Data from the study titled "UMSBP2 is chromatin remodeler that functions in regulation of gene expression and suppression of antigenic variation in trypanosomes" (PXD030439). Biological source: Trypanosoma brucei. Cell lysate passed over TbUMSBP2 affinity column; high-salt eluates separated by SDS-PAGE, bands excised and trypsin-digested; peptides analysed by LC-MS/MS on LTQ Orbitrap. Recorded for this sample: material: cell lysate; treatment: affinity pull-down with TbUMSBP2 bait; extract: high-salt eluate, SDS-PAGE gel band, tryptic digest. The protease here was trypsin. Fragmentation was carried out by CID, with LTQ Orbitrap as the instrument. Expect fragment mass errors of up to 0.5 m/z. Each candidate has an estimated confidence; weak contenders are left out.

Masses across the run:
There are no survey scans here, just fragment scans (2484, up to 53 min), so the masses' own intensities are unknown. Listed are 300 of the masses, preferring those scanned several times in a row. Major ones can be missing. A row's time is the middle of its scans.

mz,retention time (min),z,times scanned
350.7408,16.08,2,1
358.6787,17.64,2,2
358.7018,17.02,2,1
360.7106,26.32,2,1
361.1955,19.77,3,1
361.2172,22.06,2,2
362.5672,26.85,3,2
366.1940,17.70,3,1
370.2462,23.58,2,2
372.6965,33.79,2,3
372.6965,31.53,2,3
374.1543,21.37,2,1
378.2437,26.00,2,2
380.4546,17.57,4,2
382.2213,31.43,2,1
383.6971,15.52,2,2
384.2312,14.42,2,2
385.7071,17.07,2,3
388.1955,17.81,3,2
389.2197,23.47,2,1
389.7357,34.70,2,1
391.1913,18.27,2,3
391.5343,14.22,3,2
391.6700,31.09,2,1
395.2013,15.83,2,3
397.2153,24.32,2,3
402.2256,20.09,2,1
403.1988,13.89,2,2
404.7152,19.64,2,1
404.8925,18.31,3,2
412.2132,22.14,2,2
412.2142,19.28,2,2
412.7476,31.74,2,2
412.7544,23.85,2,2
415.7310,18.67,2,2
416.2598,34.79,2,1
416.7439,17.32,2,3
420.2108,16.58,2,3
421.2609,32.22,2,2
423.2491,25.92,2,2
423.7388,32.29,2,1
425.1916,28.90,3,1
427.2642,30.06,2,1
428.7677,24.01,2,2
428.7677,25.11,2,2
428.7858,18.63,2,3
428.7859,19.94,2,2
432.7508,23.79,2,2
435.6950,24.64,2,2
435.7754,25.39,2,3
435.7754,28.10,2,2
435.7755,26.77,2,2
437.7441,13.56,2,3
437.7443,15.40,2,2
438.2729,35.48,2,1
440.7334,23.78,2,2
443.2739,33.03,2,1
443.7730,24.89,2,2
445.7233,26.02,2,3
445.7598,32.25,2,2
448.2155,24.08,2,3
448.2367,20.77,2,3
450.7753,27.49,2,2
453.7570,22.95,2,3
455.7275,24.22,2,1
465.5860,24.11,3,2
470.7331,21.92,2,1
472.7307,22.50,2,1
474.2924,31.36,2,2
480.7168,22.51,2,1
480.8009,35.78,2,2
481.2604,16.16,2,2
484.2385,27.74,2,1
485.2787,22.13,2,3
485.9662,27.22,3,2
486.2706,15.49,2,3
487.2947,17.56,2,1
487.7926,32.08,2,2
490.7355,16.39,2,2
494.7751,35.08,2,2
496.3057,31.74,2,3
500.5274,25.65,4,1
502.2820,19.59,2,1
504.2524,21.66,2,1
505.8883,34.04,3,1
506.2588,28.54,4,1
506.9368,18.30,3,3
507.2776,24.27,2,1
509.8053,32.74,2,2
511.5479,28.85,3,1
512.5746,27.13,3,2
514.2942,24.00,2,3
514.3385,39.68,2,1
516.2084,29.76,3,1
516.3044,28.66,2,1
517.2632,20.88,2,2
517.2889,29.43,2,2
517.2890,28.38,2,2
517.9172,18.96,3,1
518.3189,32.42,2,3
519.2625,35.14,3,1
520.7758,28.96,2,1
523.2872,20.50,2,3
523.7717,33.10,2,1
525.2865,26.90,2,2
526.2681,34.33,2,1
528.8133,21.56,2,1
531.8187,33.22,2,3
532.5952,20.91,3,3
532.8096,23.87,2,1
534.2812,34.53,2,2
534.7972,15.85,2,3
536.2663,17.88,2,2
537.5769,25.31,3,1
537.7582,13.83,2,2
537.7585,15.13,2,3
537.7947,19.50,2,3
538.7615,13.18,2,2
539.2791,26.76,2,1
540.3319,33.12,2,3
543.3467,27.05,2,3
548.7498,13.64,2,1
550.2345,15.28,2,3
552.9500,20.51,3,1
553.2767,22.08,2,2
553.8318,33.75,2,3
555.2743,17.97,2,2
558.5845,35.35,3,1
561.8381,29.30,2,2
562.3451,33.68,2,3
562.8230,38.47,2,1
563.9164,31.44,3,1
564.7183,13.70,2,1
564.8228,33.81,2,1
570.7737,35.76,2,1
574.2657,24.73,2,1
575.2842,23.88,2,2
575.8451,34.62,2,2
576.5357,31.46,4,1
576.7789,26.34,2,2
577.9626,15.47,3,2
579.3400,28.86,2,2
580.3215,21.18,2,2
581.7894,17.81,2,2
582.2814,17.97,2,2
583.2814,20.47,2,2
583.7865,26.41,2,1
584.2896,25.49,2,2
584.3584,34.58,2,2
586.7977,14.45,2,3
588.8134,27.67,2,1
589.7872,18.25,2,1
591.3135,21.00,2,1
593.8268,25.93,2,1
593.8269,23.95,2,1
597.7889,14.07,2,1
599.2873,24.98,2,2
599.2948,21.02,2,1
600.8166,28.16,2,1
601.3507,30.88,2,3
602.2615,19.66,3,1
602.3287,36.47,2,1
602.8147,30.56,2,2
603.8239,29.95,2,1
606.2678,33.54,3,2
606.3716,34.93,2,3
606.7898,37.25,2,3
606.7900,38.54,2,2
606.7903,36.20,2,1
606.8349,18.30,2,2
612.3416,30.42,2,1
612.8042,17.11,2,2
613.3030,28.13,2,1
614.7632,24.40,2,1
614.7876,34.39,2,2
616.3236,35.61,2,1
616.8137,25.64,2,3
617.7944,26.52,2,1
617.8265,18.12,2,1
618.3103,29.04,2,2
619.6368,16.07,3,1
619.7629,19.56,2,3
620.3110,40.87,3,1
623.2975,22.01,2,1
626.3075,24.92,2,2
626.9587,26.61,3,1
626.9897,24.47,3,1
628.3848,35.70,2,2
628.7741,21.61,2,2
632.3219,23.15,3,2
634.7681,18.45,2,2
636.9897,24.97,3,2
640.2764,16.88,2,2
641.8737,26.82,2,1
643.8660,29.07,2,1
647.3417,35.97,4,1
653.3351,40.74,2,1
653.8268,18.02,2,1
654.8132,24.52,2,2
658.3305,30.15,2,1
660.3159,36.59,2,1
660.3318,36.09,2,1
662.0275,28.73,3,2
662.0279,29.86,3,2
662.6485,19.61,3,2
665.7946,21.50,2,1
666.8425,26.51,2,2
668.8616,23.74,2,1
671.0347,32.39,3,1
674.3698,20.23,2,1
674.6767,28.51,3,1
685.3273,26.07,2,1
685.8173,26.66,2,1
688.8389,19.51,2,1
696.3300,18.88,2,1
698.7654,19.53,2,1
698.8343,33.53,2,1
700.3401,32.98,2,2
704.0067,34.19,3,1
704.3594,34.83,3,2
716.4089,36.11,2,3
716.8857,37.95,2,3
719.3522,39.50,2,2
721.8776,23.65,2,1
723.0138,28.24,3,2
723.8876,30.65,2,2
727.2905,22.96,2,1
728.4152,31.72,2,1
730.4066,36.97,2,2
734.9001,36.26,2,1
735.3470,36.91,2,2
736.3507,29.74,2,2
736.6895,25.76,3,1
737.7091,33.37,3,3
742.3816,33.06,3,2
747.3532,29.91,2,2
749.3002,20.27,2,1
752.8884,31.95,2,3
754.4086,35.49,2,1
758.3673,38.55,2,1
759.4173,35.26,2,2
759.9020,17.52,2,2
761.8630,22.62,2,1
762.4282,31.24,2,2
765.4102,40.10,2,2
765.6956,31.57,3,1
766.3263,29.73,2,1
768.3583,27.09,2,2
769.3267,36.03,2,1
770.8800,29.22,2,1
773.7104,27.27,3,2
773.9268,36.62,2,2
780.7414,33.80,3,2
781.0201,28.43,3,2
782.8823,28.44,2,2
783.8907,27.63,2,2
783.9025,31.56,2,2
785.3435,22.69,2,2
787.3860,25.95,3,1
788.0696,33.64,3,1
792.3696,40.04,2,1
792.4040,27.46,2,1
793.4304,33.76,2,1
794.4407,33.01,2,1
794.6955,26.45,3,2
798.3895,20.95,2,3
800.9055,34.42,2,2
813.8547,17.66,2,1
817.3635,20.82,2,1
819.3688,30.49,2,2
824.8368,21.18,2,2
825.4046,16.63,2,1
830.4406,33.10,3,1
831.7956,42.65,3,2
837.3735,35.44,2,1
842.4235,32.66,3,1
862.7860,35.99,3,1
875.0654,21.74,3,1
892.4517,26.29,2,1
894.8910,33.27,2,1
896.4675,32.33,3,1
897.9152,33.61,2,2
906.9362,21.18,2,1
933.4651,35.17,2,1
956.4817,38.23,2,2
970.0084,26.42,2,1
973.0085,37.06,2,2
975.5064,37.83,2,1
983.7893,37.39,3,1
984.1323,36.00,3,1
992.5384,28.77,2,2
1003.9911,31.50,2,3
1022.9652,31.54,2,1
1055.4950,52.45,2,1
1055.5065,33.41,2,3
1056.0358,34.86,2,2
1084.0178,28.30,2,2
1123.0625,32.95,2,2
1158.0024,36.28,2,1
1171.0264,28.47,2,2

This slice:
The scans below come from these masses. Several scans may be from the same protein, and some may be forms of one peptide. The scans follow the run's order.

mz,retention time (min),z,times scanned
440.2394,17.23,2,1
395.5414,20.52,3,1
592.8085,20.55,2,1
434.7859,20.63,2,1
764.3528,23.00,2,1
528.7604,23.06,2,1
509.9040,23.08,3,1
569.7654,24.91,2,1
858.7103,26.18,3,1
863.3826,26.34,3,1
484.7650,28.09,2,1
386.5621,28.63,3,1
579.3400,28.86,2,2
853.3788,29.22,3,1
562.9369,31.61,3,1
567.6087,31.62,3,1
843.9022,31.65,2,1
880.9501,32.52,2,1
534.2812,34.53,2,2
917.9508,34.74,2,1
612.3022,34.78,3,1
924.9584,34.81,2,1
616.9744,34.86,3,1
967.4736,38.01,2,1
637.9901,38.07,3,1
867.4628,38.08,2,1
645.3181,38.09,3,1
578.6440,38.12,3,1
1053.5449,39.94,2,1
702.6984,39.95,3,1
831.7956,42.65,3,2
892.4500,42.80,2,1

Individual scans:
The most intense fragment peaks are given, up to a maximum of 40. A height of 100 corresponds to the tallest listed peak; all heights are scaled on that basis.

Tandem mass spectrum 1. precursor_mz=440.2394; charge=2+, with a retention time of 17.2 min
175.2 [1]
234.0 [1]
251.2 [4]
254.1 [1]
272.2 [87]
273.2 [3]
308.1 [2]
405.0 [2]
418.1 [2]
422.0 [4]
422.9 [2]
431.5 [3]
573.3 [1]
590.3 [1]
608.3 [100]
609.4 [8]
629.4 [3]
Interpretation: LHEIDPR (prob. 85%)
Peak assignments:
y1: 175.2
b2: 251.2
y2: 272.2
p-H2O++: 431.5
b5-H2O: 590.3
b5: 608.3
b5 M+1: 609.4
y5: 629.4

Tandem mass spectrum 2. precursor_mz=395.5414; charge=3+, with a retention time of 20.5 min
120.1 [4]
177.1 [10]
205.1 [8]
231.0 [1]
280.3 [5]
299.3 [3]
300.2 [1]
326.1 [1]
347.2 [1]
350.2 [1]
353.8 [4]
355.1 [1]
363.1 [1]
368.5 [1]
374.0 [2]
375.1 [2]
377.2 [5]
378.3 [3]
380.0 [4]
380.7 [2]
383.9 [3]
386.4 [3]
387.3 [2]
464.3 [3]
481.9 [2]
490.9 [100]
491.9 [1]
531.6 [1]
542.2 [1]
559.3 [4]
Interpretation: GFGIPDGEHKK (prob. 85%)
Peak assignments:
F immonium: 120.1
a2: 177.1
b2: 205.1
b4: 375.1
y9++: 490.9

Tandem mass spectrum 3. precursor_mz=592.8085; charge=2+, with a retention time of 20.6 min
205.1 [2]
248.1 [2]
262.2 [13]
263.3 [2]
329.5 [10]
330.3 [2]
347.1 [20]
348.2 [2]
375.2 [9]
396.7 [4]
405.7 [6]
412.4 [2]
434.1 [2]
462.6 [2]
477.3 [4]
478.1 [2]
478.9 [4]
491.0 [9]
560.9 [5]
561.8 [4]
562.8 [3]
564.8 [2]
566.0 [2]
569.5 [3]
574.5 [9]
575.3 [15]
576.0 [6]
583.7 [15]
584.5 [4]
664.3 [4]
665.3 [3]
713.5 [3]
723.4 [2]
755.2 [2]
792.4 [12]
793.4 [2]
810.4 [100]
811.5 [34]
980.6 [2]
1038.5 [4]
Same neutral mass as scan 2, at another charge and at about the same time. Recurring here: scan 2's b2, b4 and y9++.
Interpretation: GFGIPDGEHKK (prob. 99%)
Peak assignments:
b2: 205.1
b3: 262.2
a4: 347.1
b4: 375.2
y7-H2O++: 396.7
y7++: 405.7
y9++: 491.0
p-H2O++: 583.7
y6: 713.5
y7-H2O: 792.4
y7: 810.4
y7 M+1: 811.5
y9: 980.6
b10: 1038.5

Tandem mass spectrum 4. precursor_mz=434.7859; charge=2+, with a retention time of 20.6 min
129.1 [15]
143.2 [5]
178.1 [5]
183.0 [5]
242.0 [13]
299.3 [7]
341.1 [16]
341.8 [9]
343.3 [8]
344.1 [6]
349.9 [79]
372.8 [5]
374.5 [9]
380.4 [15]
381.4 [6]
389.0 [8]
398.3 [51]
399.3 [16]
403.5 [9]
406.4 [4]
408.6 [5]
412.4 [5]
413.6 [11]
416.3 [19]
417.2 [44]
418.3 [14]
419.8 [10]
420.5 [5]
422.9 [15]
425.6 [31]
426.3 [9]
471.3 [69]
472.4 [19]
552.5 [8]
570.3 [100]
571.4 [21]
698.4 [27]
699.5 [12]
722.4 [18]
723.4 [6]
Interpretation: GLKVPAGVK (prob. 99%)
Peak assignments:
y1-H2O: 129.1
a2: 143.2
b3: 299.3
y7++: 349.9
b4: 398.3
b4 M+1: 399.3
y8++: 406.4
p-H2O++: 425.6
y5: 471.3
y5 M+1: 472.4
y6: 570.3
y6 M+1: 571.4
y7: 698.4
y7 M+1: 699.5
b8: 722.4
b8 M+1: 723.4

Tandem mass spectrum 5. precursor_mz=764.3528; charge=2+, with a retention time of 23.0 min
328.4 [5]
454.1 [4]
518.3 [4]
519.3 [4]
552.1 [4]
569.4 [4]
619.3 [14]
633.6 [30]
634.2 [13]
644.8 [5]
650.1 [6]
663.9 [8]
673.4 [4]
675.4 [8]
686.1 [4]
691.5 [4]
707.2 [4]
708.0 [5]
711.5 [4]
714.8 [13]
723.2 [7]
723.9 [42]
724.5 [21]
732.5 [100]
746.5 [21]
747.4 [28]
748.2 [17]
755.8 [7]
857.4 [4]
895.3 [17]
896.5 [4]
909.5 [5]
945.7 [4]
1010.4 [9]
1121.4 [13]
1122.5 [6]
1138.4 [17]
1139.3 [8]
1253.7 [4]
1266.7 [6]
Interpretation: NM[Oxidation]KQDFEAC[Carbamidomethyl]LGAK (prob. 99%)
Peak assignments:
b4: 518.3
y6: 619.3
y11++: 633.6
y12++: 707.2
y8: 895.3
y8 M+1: 896.5
b7: 909.5
y9: 1010.4
y10-NH3: 1121.4
y10: 1138.4
y10 M+1: 1139.3
y11: 1266.7

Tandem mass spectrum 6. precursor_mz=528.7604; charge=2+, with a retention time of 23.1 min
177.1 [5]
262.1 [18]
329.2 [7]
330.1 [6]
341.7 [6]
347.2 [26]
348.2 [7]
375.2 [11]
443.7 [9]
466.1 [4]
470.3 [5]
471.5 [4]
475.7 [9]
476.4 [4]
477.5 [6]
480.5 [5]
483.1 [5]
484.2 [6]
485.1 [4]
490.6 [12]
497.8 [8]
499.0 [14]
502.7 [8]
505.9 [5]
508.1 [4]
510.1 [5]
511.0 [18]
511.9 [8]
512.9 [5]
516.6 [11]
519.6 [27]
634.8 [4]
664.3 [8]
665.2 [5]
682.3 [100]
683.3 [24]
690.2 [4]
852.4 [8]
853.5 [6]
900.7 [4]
Relative to scan 3, this peptide measures about 128.10 Da lighter. Shared peaks include scan 3's b3 and b4. Shifted by that mass, divided by the ion's charge: that scan's y7 to 682.3 (y6 here), y7++ to 341.7 (y6++ here), y9 to 852.4 (y8 here).
Interpretation: GFGIPDGEHK (prob. 70%)
Peak assignments:
a2: 177.1
b3: 262.1
y6++: 341.7
a4: 347.2
b4: 375.2
y4: 470.3
p-H2O++: 519.6
y6-H2O: 664.3
y6-H2O M+1: 665.2
y6: 682.3
y6 M+1: 683.3
y8: 852.4

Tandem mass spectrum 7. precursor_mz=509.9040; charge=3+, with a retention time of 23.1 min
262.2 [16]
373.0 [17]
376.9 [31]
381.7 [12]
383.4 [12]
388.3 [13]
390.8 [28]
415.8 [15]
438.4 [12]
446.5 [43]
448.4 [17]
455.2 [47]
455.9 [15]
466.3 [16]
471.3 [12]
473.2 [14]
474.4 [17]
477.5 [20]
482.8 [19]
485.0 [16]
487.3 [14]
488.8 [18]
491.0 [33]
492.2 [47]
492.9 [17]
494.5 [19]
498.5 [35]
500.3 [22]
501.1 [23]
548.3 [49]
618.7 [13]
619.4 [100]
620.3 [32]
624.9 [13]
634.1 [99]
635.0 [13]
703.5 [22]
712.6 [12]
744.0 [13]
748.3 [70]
Interpretation: NM[Oxidation]KQDFEAC[Carbamidomethyl]LGAK (prob. 99%)
Peak assignments:
b2: 262.2
y4: 388.3
b6++: 390.8
y8++: 448.4
b7++: 455.2
b8++: 491.0
b4-H2O: 500.3
y5: 548.3
y6: 619.4
y6 M+1: 620.3
y11++: 634.1
y7: 748.3

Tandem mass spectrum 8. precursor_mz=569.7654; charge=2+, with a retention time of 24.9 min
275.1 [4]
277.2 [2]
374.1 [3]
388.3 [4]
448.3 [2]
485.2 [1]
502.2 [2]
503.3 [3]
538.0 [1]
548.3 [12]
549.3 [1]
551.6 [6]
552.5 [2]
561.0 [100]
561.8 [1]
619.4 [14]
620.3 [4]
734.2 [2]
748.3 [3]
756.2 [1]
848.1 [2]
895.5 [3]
Against scan 7, this peptide measures about 389.17 Da lighter. Shared peaks include that scan's y4, y5, y6, y7 and y8++.
Interpretation: QDFEAC[Carbamidomethyl]LGAK (prob. 99%)
Peak assignments:
y3: 275.1
b3-NH3: 374.1
y4: 388.3
y8++: 448.3
b4-H2O: 502.2
b4-NH3: 503.3
y5: 548.3
y5 M+1: 549.3
p-H2O++: 561.0
y6: 619.4
y6 M+1: 620.3
b6-NH3: 734.2
y7: 748.3
y8: 895.5

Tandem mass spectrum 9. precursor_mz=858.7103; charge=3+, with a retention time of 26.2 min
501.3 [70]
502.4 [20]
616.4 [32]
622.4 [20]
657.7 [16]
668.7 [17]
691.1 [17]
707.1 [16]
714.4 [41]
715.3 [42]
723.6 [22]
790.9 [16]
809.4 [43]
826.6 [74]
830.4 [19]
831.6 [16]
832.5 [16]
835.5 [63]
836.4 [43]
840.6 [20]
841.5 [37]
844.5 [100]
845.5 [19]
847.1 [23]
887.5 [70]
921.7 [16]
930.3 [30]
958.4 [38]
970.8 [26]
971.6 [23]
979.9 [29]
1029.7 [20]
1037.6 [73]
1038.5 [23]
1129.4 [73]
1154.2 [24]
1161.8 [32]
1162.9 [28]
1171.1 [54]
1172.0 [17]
Interpretation: FHTTGYGC[Carbamidomethyl]M[Oxidation]TC[Carbamidomethyl]IGNAGDVDPAVSK (prob. 90%)
Peak assignments:
y5: 501.3
y5 M+1: 502.4
y6: 616.4
y7: 715.3
b12++: 723.6
y8: 830.4
b15-H2O++: 835.5
b15++: 844.5
y9: 887.5
b17++: 930.3
y10: 958.4
b18-H2O++: 970.8
b18++: 979.9
b19++: 1037.6
y12: 1129.4
b22++: 1171.1

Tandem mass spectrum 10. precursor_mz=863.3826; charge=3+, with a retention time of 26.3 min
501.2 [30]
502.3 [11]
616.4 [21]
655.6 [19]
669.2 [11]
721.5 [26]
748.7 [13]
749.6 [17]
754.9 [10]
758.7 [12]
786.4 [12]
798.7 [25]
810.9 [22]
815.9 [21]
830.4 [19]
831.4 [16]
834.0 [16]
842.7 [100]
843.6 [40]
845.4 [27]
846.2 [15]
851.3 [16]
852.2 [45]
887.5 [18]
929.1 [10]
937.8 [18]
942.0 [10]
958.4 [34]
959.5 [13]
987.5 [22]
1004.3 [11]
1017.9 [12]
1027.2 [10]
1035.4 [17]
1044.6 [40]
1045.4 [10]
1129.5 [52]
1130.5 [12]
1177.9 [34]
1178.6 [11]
Interpretation: FHTTGYGC[Propionamide]M[Oxidation]TC[Carbamidomethyl]IGNAGDVDPAVSK (prob. 30%)
Peak assignments:
y5: 501.2
y5 M+1: 502.3
y6: 616.4
b12-H2O++: 721.5
b13++: 758.7
b14++: 815.9
y8: 830.4
b15++: 851.3
y9: 887.5
b17++: 937.8
y10: 958.4
y10 M+1: 959.5
b19-H2O++: 1035.4
b19++: 1044.6
y12: 1129.5
y12 M+1: 1130.5
b22++: 1177.9

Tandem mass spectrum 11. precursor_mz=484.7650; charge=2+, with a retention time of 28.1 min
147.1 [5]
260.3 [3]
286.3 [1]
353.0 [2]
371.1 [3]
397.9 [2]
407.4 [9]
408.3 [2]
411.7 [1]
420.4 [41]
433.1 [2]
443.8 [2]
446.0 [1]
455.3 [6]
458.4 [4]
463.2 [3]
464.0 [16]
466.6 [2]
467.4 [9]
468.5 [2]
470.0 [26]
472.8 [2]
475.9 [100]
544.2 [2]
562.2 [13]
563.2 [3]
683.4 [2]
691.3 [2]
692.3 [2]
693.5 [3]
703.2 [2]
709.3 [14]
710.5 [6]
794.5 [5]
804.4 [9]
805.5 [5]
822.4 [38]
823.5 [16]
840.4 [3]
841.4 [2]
Interpretation: ERFEFLK (prob. 85%)
Peak assignments:
y1: 147.1
y3: 407.4
y3 M+1: 408.3
y6++: 420.4
b3: 433.1
p-H2O++: 475.9
b4-H2O: 544.2
b4: 562.2
b4 M+1: 563.2
y5: 683.4
b5-H2O: 691.3
b5: 709.3
b5 M+1: 710.5
a6: 794.5
b6-H2O: 804.4
b6: 822.4
b6 M+1: 823.5

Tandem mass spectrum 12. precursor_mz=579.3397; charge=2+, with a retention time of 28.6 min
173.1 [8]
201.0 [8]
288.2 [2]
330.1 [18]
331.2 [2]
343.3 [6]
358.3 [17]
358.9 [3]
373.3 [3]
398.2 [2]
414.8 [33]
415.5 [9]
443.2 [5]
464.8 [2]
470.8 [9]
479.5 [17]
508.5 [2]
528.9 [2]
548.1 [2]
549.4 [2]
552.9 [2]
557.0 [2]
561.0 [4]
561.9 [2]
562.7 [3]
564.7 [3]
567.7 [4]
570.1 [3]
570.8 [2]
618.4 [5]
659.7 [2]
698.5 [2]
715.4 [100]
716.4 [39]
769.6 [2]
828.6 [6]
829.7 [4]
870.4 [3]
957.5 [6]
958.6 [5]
Interpretation: SIEIPFKPAR (prob. 99%)
Peak assignments:
a2: 173.1
b2: 201.0
b3: 330.1
y3: 343.3
y6++: 358.3
y7++: 414.8
b4: 443.2
y8++: 479.5
y5: 618.4
y6-NH3: 698.5
y6: 715.4
y6 M+1: 716.4
y7: 828.6
y7 M+1: 829.7
y8: 957.5

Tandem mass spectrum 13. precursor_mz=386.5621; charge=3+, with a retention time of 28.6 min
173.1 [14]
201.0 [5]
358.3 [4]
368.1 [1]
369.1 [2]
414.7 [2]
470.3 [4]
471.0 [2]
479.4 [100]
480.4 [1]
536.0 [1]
Same neutral mass as scan 12, in a different charge state and at about the same time. Recurring here: that scan's b2, y6++, y7++ and y8++.
Interpretation: SIEIPFKPAR (prob. 99%)
Peak assignments:
a2: 173.1
b2: 201.0
y6++: 358.3
y7++: 414.7
y8-H2O++: 470.3
y8++: 479.4

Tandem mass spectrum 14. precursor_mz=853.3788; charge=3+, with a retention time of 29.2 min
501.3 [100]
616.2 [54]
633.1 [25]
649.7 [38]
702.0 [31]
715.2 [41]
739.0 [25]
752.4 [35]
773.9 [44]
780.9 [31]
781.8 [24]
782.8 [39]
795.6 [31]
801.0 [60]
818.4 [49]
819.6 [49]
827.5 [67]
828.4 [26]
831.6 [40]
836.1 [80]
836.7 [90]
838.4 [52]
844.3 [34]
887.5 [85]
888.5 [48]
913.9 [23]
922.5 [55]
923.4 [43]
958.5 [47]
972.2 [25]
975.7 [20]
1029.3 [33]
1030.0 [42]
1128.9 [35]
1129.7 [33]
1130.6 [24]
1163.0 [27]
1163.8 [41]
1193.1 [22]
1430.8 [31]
Relative to scan 9, this peptide measures about 15.99 Da lighter. The peaks in common include scan 9's y5, y6, y9 and y10. Moved by the same mass, divided by the ion's charge: that scan's b15++ to 836.7, b17++ to 922.5, b18++ to 972.2, b19++ to 1029.3, b22++ to 1163.0.
Interpretation: FHTTGYGC[Carbamidomethyl]MTC[Carbamidomethyl]IGNAGDVDPAVSK (prob. 90%)
Peak assignments:
y5: 501.3
y6: 616.2
y14++: 702.0
b12++ or y7: 715.2
y15++: 752.4
b14++: 801.0
b15++: 836.7
y9: 887.5
y9 M+1: 888.5
b17++: 922.5
y10: 958.5
b18++: 972.2
b19++: 1029.3
b22++: 1163.0

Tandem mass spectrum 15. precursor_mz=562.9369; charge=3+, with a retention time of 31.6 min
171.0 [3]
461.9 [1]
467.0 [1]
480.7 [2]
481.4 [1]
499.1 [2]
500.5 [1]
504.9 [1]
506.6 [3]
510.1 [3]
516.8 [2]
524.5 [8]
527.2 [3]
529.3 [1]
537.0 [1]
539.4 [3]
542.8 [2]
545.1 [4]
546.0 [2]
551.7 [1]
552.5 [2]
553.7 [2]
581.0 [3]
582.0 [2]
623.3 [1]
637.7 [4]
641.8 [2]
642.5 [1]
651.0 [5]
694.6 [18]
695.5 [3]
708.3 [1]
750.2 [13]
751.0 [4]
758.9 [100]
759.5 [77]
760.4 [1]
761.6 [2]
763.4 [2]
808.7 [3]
Interpretation: AVENILSWSENC[Carbamidomethyl]HK (prob. 99%)
Peak assignments:
b2: 171.0
y7++: 480.7
y8++: 524.5
b5: 527.2
y13+++: 539.4
y9++: 581.0
y11++: 694.6
y12-H2O++ or y12-NH3++: 750.2
y12++: 758.9
y13++: 808.7

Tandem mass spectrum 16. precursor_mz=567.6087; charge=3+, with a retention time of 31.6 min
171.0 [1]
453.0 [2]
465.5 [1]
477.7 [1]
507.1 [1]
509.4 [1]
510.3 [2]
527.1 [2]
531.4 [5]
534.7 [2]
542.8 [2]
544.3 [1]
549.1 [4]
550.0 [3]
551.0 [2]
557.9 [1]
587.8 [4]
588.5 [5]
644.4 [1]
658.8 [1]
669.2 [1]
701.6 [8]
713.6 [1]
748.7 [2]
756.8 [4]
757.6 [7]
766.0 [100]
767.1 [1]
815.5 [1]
Compared with scan 15, the neutral mass is about 14.02 Da heavier. The peaks in common include that scan's b5. Moved by the same mass, divided by the ion's charge: that scan's y8++ to 531.4, y9++ to 587.8, y11++ to 701.6, y12++ to 766.0.
Interpretation: AVENILSWSE[Methyl]NC[Carbamidomethyl]HK (prob. 70%)
Peak assignments:
b5: 527.1
y8++: 531.4
y9++: 587.8
y11++: 701.6
y12-H2O++: 756.8
y12++: 766.0

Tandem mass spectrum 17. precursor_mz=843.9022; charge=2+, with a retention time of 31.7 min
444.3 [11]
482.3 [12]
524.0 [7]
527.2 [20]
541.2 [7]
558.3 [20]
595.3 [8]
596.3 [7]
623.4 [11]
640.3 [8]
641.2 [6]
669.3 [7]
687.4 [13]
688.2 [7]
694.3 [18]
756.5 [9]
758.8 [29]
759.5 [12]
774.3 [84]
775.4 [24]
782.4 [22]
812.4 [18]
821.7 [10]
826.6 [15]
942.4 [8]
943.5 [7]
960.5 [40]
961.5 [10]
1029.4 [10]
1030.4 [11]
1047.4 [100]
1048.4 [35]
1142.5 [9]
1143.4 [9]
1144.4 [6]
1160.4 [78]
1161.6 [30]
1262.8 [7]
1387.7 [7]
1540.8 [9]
Same neutral mass as scan 15, at another charge and at about the same time. The peaks in common include scan 15's b5, y11++ and y12++.
Interpretation: AVENILSWSENC[Carbamidomethyl]HK (prob. 99%)
Peak assignments:
y3: 444.3
b5: 527.2
y4-NH3: 541.2
y4: 558.3
b6-NH3: 623.4
b6: 640.3
y5-H2O: 669.3
y5: 687.4
y5 M+1: 688.2
y11++: 694.3
y12++: 758.8
y6: 774.3
y6 M+1: 775.4
y7-H2O: 942.4
y7: 960.5
y7 M+1: 961.5
y8-H2O: 1029.4
y8-NH3: 1030.4
y8: 1047.4
y8 M+1: 1048.4
y9-H2O: 1142.5
y9: 1160.4
y9 M+1: 1161.6
y11: 1387.7
b13: 1540.8

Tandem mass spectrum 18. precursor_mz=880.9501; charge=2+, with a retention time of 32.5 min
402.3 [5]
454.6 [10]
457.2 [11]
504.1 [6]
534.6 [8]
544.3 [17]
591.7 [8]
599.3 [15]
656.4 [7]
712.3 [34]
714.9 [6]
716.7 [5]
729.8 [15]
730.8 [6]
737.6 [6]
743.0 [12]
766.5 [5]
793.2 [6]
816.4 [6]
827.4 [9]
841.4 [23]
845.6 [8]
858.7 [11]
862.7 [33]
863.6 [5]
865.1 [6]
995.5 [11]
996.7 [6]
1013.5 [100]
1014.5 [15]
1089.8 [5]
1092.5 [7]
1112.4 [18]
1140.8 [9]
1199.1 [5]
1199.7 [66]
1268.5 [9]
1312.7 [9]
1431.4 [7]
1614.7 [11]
Interpretation: YIATLSVDGGQAQYFK (prob. 99%)
Peak assignments:
y3: 457.2
b5-H2O: 544.3
y5: 656.4
y14++: 743.0
y6-H2O: 766.5
y7: 841.4
y9-H2O: 995.5
y9: 1013.5
y9 M+1: 1014.5
y10: 1112.4
y11: 1199.7
y12: 1312.7
b15: 1614.7

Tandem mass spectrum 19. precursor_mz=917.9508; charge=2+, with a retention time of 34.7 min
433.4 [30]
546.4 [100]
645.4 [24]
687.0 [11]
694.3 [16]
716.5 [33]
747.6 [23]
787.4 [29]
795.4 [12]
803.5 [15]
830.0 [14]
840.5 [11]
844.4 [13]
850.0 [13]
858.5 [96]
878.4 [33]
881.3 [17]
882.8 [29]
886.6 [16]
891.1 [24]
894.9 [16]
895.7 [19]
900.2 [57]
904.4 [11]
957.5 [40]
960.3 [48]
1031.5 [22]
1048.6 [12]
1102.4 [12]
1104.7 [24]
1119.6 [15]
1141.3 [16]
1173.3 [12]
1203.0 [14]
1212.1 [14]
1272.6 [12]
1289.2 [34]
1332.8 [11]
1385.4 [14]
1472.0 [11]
Interpretation: C[Carbamidomethyl]INDNNFVAAAVLSGNR (prob. 99%)
Peak assignments:
y4: 433.4
y5: 546.4
y6: 645.4
y7: 716.5
y8: 787.4
y9-H2O: 840.5
y9: 858.5
b7: 878.4
y10: 957.5
b9-NH3: 1031.5
b9: 1048.6
b10-NH3: 1102.4
y11: 1104.7
b10: 1119.6
b12-NH3: 1272.6
y13: 1332.8

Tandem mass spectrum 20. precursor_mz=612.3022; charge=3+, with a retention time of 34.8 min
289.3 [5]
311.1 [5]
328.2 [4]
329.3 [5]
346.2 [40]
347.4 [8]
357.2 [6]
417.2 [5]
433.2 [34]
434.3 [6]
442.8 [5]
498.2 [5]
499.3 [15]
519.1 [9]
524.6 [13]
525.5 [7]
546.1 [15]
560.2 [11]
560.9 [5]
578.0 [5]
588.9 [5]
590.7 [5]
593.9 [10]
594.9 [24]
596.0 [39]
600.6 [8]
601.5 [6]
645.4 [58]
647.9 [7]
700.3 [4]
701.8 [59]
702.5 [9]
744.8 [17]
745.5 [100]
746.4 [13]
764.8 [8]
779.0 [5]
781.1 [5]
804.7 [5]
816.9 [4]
Same neutral mass as scan 19, at another charge and at about the same time. Recurring here: scan 19's y4, y5 and y6.
Interpretation: C[Carbamidomethyl]INDNNFVAAAVLSGNR (prob. 90%)
Peak assignments:
y2: 289.3
y3-H2O: 328.2
y3-NH3: 329.3
y3: 346.2
y4: 433.2
y4 M+1: 434.3
b9++: 524.6
y5: 546.1
b10++: 560.2
b11++: 596.0
y6: 645.4
b13++: 701.8
b14++: 745.5

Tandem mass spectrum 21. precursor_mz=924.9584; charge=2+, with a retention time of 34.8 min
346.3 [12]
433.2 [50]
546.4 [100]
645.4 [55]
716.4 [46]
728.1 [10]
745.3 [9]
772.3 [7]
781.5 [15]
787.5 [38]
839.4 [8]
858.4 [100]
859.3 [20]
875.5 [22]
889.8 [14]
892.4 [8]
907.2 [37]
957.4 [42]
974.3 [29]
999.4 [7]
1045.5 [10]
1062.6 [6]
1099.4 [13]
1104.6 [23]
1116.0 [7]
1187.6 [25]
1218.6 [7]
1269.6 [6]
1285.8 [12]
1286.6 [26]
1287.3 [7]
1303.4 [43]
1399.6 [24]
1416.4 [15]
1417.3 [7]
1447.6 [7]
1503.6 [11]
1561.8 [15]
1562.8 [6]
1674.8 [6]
Relative to scan 19, this peptide measures about 14.02 Da heavier. The peaks in common include scan 19's y4, y5, y6, y7, y8, y9, y10 and y11. Shifted by that mass: that scan's b7 to 892.4, b9 to 1062.6.
Interpretation: C[Propionamide]INDNNFVAAAVLSGNR (prob. 75%)
Peak assignments:
y3: 346.3
y4: 433.2
y5: 546.4
y6: 645.4
y7: 716.4
b6-NH3: 728.1
b6: 745.3
y15-H2O++: 772.3
y15++: 781.5
y8: 787.5
y9: 858.4
y9 M+1: 859.3
b7-NH3: 875.5
b7: 892.4
y10: 957.4
b8-NH3: 974.3
b9-NH3: 1045.5
b9: 1062.6
y11: 1104.6
b11-NH3: 1187.6
y12: 1218.6
b12-NH3: 1286.6
b12: 1303.4
b13-NH3: 1399.6
b13: 1416.4
b13 M+1: 1417.3
y14: 1447.6
b14: 1503.6
y15: 1561.8
y15 M+1: 1562.8

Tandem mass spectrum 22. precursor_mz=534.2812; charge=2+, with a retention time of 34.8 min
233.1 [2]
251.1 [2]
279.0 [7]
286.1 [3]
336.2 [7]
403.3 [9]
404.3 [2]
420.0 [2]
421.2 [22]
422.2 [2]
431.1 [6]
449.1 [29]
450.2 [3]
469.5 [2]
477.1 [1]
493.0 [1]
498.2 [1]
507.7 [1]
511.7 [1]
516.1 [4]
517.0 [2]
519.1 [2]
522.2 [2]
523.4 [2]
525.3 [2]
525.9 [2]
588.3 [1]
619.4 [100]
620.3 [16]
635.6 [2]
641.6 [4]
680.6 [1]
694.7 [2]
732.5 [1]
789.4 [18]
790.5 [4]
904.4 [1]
Interpretation: YDGLPFSIR (prob. 99%)
Peak assignments:
a2: 251.1
b2: 279.0
b3: 336.2
a4: 421.2
b4-H2O: 431.1
b4: 449.1
b4 M+1: 450.2
p-H2O++: 525.3
y5: 619.4
y5 M+1: 620.3
y7: 789.4
y7 M+1: 790.5

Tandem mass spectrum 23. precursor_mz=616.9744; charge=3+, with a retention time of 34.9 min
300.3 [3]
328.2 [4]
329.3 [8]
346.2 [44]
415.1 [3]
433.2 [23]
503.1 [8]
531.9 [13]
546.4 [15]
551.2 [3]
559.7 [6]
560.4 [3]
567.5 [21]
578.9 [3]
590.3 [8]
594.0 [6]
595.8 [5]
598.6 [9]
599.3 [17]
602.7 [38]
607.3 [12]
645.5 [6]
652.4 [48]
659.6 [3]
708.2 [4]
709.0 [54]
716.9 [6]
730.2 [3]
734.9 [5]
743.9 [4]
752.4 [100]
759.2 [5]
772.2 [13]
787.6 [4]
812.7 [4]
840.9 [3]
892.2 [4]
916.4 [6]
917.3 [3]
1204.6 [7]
Interpretation: C[Propionamide]INDNNFVAAAVLSGNR (prob. 30%)
Peak assignments:
y3-H2O: 328.2
y3-NH3: 329.3
y3: 346.2
y4: 433.2
b9++: 531.9
y5: 546.4
b10++: 567.5
b11-H2O++: 594.0
b11++: 602.7
y6: 645.5
b12++: 652.4
b13++: 709.0
b14++: 752.4
b15-H2O++: 772.2
y8: 787.6
b11: 1204.6

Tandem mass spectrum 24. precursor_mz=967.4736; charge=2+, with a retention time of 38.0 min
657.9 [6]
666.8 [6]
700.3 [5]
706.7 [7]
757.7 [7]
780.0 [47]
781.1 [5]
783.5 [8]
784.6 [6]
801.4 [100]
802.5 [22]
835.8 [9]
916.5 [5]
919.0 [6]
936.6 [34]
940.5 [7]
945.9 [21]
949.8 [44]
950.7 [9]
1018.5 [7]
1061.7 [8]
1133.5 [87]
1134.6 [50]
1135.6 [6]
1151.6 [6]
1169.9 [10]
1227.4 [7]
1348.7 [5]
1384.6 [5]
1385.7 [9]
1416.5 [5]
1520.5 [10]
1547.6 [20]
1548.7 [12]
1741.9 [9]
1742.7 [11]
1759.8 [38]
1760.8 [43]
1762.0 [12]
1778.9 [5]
Interpretation: no reliable match

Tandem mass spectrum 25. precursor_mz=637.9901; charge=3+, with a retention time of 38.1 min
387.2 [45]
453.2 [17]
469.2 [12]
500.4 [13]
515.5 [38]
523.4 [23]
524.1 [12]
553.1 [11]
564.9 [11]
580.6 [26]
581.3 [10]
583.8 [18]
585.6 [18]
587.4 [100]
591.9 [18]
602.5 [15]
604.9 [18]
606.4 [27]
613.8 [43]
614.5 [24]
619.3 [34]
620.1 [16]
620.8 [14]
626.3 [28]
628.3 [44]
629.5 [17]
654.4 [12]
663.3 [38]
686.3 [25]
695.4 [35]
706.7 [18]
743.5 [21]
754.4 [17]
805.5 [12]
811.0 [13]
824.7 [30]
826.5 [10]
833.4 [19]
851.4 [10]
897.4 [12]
Interpretation: FVEFYGPGVDTLSLPDR (prob. 99%)
Peak assignments:
y3: 387.2
y4: 500.4
b4: 523.4
y11++: 585.6
y5: 587.4
y12++: 613.8
b12-H2O++: 654.4
b12++: 663.3
b5: 686.3
y13++: 695.4
b6: 743.5
b8: 897.4

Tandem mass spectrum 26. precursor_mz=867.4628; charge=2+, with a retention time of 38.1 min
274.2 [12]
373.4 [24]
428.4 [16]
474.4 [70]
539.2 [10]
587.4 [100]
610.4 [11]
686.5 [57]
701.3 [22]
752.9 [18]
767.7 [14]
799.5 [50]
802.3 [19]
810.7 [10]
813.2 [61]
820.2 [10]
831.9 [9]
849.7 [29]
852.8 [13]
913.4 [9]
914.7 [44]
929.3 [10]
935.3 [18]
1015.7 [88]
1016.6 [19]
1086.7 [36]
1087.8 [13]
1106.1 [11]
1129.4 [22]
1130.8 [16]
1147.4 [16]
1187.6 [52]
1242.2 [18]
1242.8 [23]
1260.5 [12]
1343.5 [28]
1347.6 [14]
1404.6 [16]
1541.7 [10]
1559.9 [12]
Interpretation: LSEGC[Carbamidomethyl]TATDLVLTVVR (prob. 99%)
Peak assignments:
y2: 274.2
y3: 373.4
y4: 474.4
y5: 587.4
y6: 686.5
b7-H2O: 701.3
y14++: 767.7
y7: 799.5
b8-H2O: 802.3
b8: 820.2
y8: 914.7
b9: 935.3
y9: 1015.7
y9 M+1: 1016.6
y10: 1086.7
y10 M+1: 1087.8
b11: 1147.4
y11: 1187.6
b12-H2O: 1242.8
b12: 1260.5
y12: 1347.6
y13: 1404.6
b15: 1559.9

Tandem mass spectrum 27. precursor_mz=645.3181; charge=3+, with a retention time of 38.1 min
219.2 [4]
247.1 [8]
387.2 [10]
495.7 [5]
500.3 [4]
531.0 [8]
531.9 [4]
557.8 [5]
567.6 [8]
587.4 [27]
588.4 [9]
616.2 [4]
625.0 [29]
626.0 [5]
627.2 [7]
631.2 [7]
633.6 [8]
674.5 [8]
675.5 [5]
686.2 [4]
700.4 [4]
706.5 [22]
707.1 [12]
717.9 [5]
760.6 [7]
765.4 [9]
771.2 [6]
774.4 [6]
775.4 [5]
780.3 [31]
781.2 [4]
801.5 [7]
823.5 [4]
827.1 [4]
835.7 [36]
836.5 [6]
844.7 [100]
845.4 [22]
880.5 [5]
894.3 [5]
Against scan 25, the neutral mass is about 21.98 Da heavier. The peaks in common include scan 25's y3, y4 and y5. Shifted by that mass, divided by the ion's charge: that scan's b12++ to 674.5, y12++ to 625.0, y13++ to 706.5.
Interpretation: FVEFYGPGVDTLSLPDR and a sodium ion in place of a proton (+21.982 Da), position not fixed by the fragments (prob. 90%)
Peak assignments:
a2: 219.2
b2: 247.1
y3: 387.2
y4: 500.3
b10++: 567.6
y5: 587.4
y5 M+1: 588.4
y12++: 625.0
b12++: 674.5
y6: 700.4
y13++: 706.5
b13++: 717.9
b14-H2O++: 765.4
b14++: 774.4
y14++: 780.3
y7: 801.5
y15-H2O++: 835.7
y15++: 844.7
b16++: 880.5

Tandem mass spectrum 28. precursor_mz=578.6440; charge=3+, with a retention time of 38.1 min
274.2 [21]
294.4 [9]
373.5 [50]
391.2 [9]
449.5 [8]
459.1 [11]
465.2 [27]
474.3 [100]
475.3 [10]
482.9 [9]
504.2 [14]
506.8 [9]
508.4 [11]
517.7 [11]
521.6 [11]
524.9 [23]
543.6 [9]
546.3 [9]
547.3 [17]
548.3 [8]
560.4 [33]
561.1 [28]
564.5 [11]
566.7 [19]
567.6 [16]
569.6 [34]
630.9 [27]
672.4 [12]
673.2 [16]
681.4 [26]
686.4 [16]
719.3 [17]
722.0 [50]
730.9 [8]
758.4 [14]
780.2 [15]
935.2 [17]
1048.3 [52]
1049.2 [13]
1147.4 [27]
The same neutral mass as scan 26, at another charge and at about the same time. Shared peaks include that scan's b9, b11, y2, y3, y4 and y6.
Interpretation: LSEGC[Carbamidomethyl]TATDLVLTVVR (prob. 99%)
Peak assignments:
y2: 274.2
y5++: 294.4
y3: 373.5
y4: 474.3
y4 M+1: 475.3
y9++: 508.4
b10++: 524.9
y10++: 543.6
b5: 547.3
b5 M+1: 548.3
b12++: 630.9
b13-H2O++: 672.4
b13++: 681.4
y6: 686.4
b7: 719.3
b14-H2O++: 722.0
b14++: 730.9
b9: 935.2
b10: 1048.3
b10 M+1: 1049.2
b11: 1147.4

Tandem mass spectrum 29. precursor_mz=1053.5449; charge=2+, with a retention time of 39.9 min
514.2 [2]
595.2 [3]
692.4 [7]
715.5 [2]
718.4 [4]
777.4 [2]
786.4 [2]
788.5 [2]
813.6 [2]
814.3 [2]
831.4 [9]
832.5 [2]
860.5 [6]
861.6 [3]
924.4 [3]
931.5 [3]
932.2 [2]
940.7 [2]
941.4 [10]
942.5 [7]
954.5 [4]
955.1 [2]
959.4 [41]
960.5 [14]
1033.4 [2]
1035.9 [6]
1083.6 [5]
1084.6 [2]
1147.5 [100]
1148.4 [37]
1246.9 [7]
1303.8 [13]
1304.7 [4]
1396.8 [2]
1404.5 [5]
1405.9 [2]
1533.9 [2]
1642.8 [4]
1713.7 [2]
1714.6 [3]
Interpretation: VVLQDFTGVPC[Carbamidomethyl]VVDLAAM[Oxidation]R (prob. 90%)
Peak assignments:
y6: 692.4
b7-NH3: 786.4
b8: 860.5
b8 M+1: 861.6
a9: 931.5
b9-H2O: 941.4
y17++: 954.5
b9: 959.4
b9 M+1: 960.5
y9-NH3: 1033.4
y10: 1147.5
y10 M+1: 1148.4
y12: 1303.8
y12 M+1: 1304.7
b13-H2O: 1396.8
y14-H2O: 1533.9
b15: 1642.8

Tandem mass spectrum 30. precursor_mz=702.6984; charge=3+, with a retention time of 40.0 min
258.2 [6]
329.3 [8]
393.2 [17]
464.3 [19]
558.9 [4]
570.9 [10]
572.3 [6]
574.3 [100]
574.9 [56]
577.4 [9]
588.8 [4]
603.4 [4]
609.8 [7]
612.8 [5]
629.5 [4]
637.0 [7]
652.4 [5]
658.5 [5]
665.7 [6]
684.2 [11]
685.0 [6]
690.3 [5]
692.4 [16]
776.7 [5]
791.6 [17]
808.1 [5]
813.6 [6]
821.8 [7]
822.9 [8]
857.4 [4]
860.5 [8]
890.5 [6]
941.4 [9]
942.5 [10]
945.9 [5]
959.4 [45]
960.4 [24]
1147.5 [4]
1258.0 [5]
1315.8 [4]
The same neutral mass as scan 29, in a different charge state and at about the same time. Shared peaks include that scan's b8, b9, y6 and y10.
Interpretation: VVLQDFTGVPC[Carbamidomethyl]VVDLAAM[Oxidation]R (prob. 99%)
Peak assignments:
y3: 393.2
y4: 464.3
y10++: 574.3
y5: 577.4
y12++: 652.4
b12++: 658.5
b6-H2O: 684.2
y6: 692.4
y14++: 776.7
y7: 791.6
b16++: 857.4
b8: 860.5
y8: 890.5
b9-H2O: 941.4
b9-NH3: 942.5
b9: 959.4
b9 M+1: 960.4
y10: 1147.5
b12: 1315.8

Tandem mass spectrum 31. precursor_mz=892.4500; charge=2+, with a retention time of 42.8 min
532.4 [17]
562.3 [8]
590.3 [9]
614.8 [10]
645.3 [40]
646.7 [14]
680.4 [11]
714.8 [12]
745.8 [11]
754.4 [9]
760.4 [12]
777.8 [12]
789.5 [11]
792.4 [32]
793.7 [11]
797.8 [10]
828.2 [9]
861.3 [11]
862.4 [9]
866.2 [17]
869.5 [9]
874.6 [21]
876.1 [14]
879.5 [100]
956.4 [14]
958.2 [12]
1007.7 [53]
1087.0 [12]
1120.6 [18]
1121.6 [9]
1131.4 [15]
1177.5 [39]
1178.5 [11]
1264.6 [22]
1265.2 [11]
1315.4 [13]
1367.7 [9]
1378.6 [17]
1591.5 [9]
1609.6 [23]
Interpretation: YLENSGLQSFLDELR (prob. 99%)
Peak assignments:
y4: 532.4
b5-NH3: 590.3
y5: 645.3
y13++: 754.4
b7-NH3: 760.4
y6: 792.4
y7: 879.5
y8: 1007.7
y9: 1120.6
y9 M+1: 1121.6
y10: 1177.5
y10 M+1: 1178.5
y11: 1264.6
b12: 1367.7
y12: 1378.6
b14: 1609.6

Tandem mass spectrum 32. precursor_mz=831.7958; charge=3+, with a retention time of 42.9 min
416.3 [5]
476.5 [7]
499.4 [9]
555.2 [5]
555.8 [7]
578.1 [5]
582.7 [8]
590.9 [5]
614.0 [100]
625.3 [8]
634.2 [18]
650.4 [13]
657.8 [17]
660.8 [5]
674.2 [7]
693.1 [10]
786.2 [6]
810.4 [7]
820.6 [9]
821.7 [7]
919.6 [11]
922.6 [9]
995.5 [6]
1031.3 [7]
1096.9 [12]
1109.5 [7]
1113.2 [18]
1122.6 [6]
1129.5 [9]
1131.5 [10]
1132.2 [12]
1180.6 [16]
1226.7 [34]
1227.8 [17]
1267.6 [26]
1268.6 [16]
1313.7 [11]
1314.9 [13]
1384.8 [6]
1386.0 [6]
Interpretation: IHPQTAANYLASPPLVVAYALAGR (prob. 90%)
Peak assignments:
y4: 416.3
b11++: 590.9
y12++: 614.0
b12-H2O++: 625.3
b12++: 634.2
y6: 650.4
y13++: 657.8
y14++: 693.1
y8: 820.6
y9: 919.6
b18++: 922.6
b10: 1109.5
y22-H2O++: 1113.2
b22++: 1131.5
b11: 1180.6
y12: 1226.7
y12 M+1: 1227.8
b12: 1267.6
b12 M+1: 1268.6
y13: 1313.7
y14: 1384.8
y14 M+1: 1386.0

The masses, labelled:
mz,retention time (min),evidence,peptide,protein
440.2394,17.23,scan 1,LHEIDPR,Aconitate hydratase (Q388J9)
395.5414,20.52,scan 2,GFGIPDGEHKK,Aconitate hydratase (Q388J9)
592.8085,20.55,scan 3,GFGIPDGEHKK,Aconitate hydratase (Q388J9)
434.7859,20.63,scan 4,GLKVPAGVK,Aconitate hydratase (Q388J9)
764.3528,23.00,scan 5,NM[Oxidation]KQDFEAC[Carbamidomethyl]LGAK,Aconitate hydratase (Q388J9)
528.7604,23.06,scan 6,GFGIPDGEHK (uncertain),"Aconitate hydratase (Q388J9), if the peptide is right"
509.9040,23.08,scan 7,NM[Oxidation]KQDFEAC[Carbamidomethyl]LGAK,Aconitate hydratase (Q388J9)
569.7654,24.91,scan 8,QDFEAC[Carbamidomethyl]LGAK,Aconitate hydratase (Q388J9)
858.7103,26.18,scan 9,FHTTGYGC[Carbamidomethyl]M[Oxidation]TC[Carbamidomethyl]IGNAGDVDPAVSK,Aconitate hydratase (Q388J9)
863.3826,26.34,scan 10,FHTTGYGC[Propionamide]M[Oxidation]TC[Carbamidomethyl]IGNAGDVDPAVSK (only a guess),"Aconitate hydratase (Q388J9), if the peptide is right"
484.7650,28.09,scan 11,ERFEFLK,Aconitate hydratase (Q388J9)
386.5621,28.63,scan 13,SIEIPFKPAR,Aconitate hydratase (Q388J9)
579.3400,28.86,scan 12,SIEIPFKPAR,Aconitate hydratase (Q388J9)
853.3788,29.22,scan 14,FHTTGYGC[Carbamidomethyl]MTC[Carbamidomethyl]IGNAGDVDPAVSK,Aconitate hydratase (Q388J9)
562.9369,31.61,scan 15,AVENILSWSENC[Carbamidomethyl]HK,Aconitate hydratase (Q388J9)
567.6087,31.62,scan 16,AVENILSWSE[Methyl]NC[Carbamidomethyl]HK (uncertain),"Aconitate hydratase (Q388J9), if the peptide is right"
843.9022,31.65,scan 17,AVENILSWSENC[Carbamidomethyl]HK,Aconitate hydratase (Q388J9)
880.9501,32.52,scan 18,YIATLSVDGGQAQYFK,Aconitate hydratase (Q388J9)
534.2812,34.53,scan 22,YDGLPFSIR,Aconitate hydratase (Q388J9)
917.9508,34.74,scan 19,C[Carbamidomethyl]INDNNFVAAAVLSGNR,Aconitate hydratase (Q388J9)
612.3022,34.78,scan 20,C[Carbamidomethyl]INDNNFVAAAVLSGNR,Aconitate hydratase (Q388J9)
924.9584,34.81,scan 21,C[Propionamide]INDNNFVAAAVLSGNR (uncertain),"Aconitate hydratase (Q388J9), if the peptide is right"
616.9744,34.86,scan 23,C[Propionamide]INDNNFVAAAVLSGNR (only a guess),"Aconitate hydratase (Q388J9), if the peptide is right"
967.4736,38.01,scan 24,not assigned,-
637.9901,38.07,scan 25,FVEFYGPGVDTLSLPDR,Aconitate hydratase (Q388J9)
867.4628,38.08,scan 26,LSEGC[Carbamidomethyl]TATDLVLTVVR,Aconitate hydratase (Q388J9)
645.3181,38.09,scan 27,FVEFYGPGVDTLSLPDR with a sodium ion in place of a proton (+21.982 Da) (unlocalised),Aconitate hydratase (Q388J9)
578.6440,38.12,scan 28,LSEGC[Carbamidomethyl]TATDLVLTVVR,Aconitate hydratase (Q388J9)
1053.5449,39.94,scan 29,VVLQDFTGVPC[Carbamidomethyl]VVDLAAM[Oxidation]R,Aconitate hydratase (Q388J9)
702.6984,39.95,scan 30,VVLQDFTGVPC[Carbamidomethyl]VVDLAAM[Oxidation]R,Aconitate hydratase (Q388J9)
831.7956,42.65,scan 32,IHPQTAANYLASPPLVVAYALAGR,Aconitate hydratase (Q388J9)
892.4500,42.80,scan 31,YLENSGLQSFLDELR,Aconitate hydratase (Q388J9)

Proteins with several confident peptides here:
- Scans 1, 2, 3, 4, 5, 7, 8, 9, 11, 12, 13, 14, 15, 17, 18, 19, 20, 22, 25, 26, 27, 28, 29, 30, 31 and 32: 17 peptides of Aconitate hydratase (Tb10.61.2880, Q388J9). These scans cover residues 21-52, 71-113, 164-170, 263-278, 289-305, 393-405, 410-420, 469-477, 490-545 and 551-574 of its 897 residues. Scans 6, 10, 16, 21 and 23 may belong here too.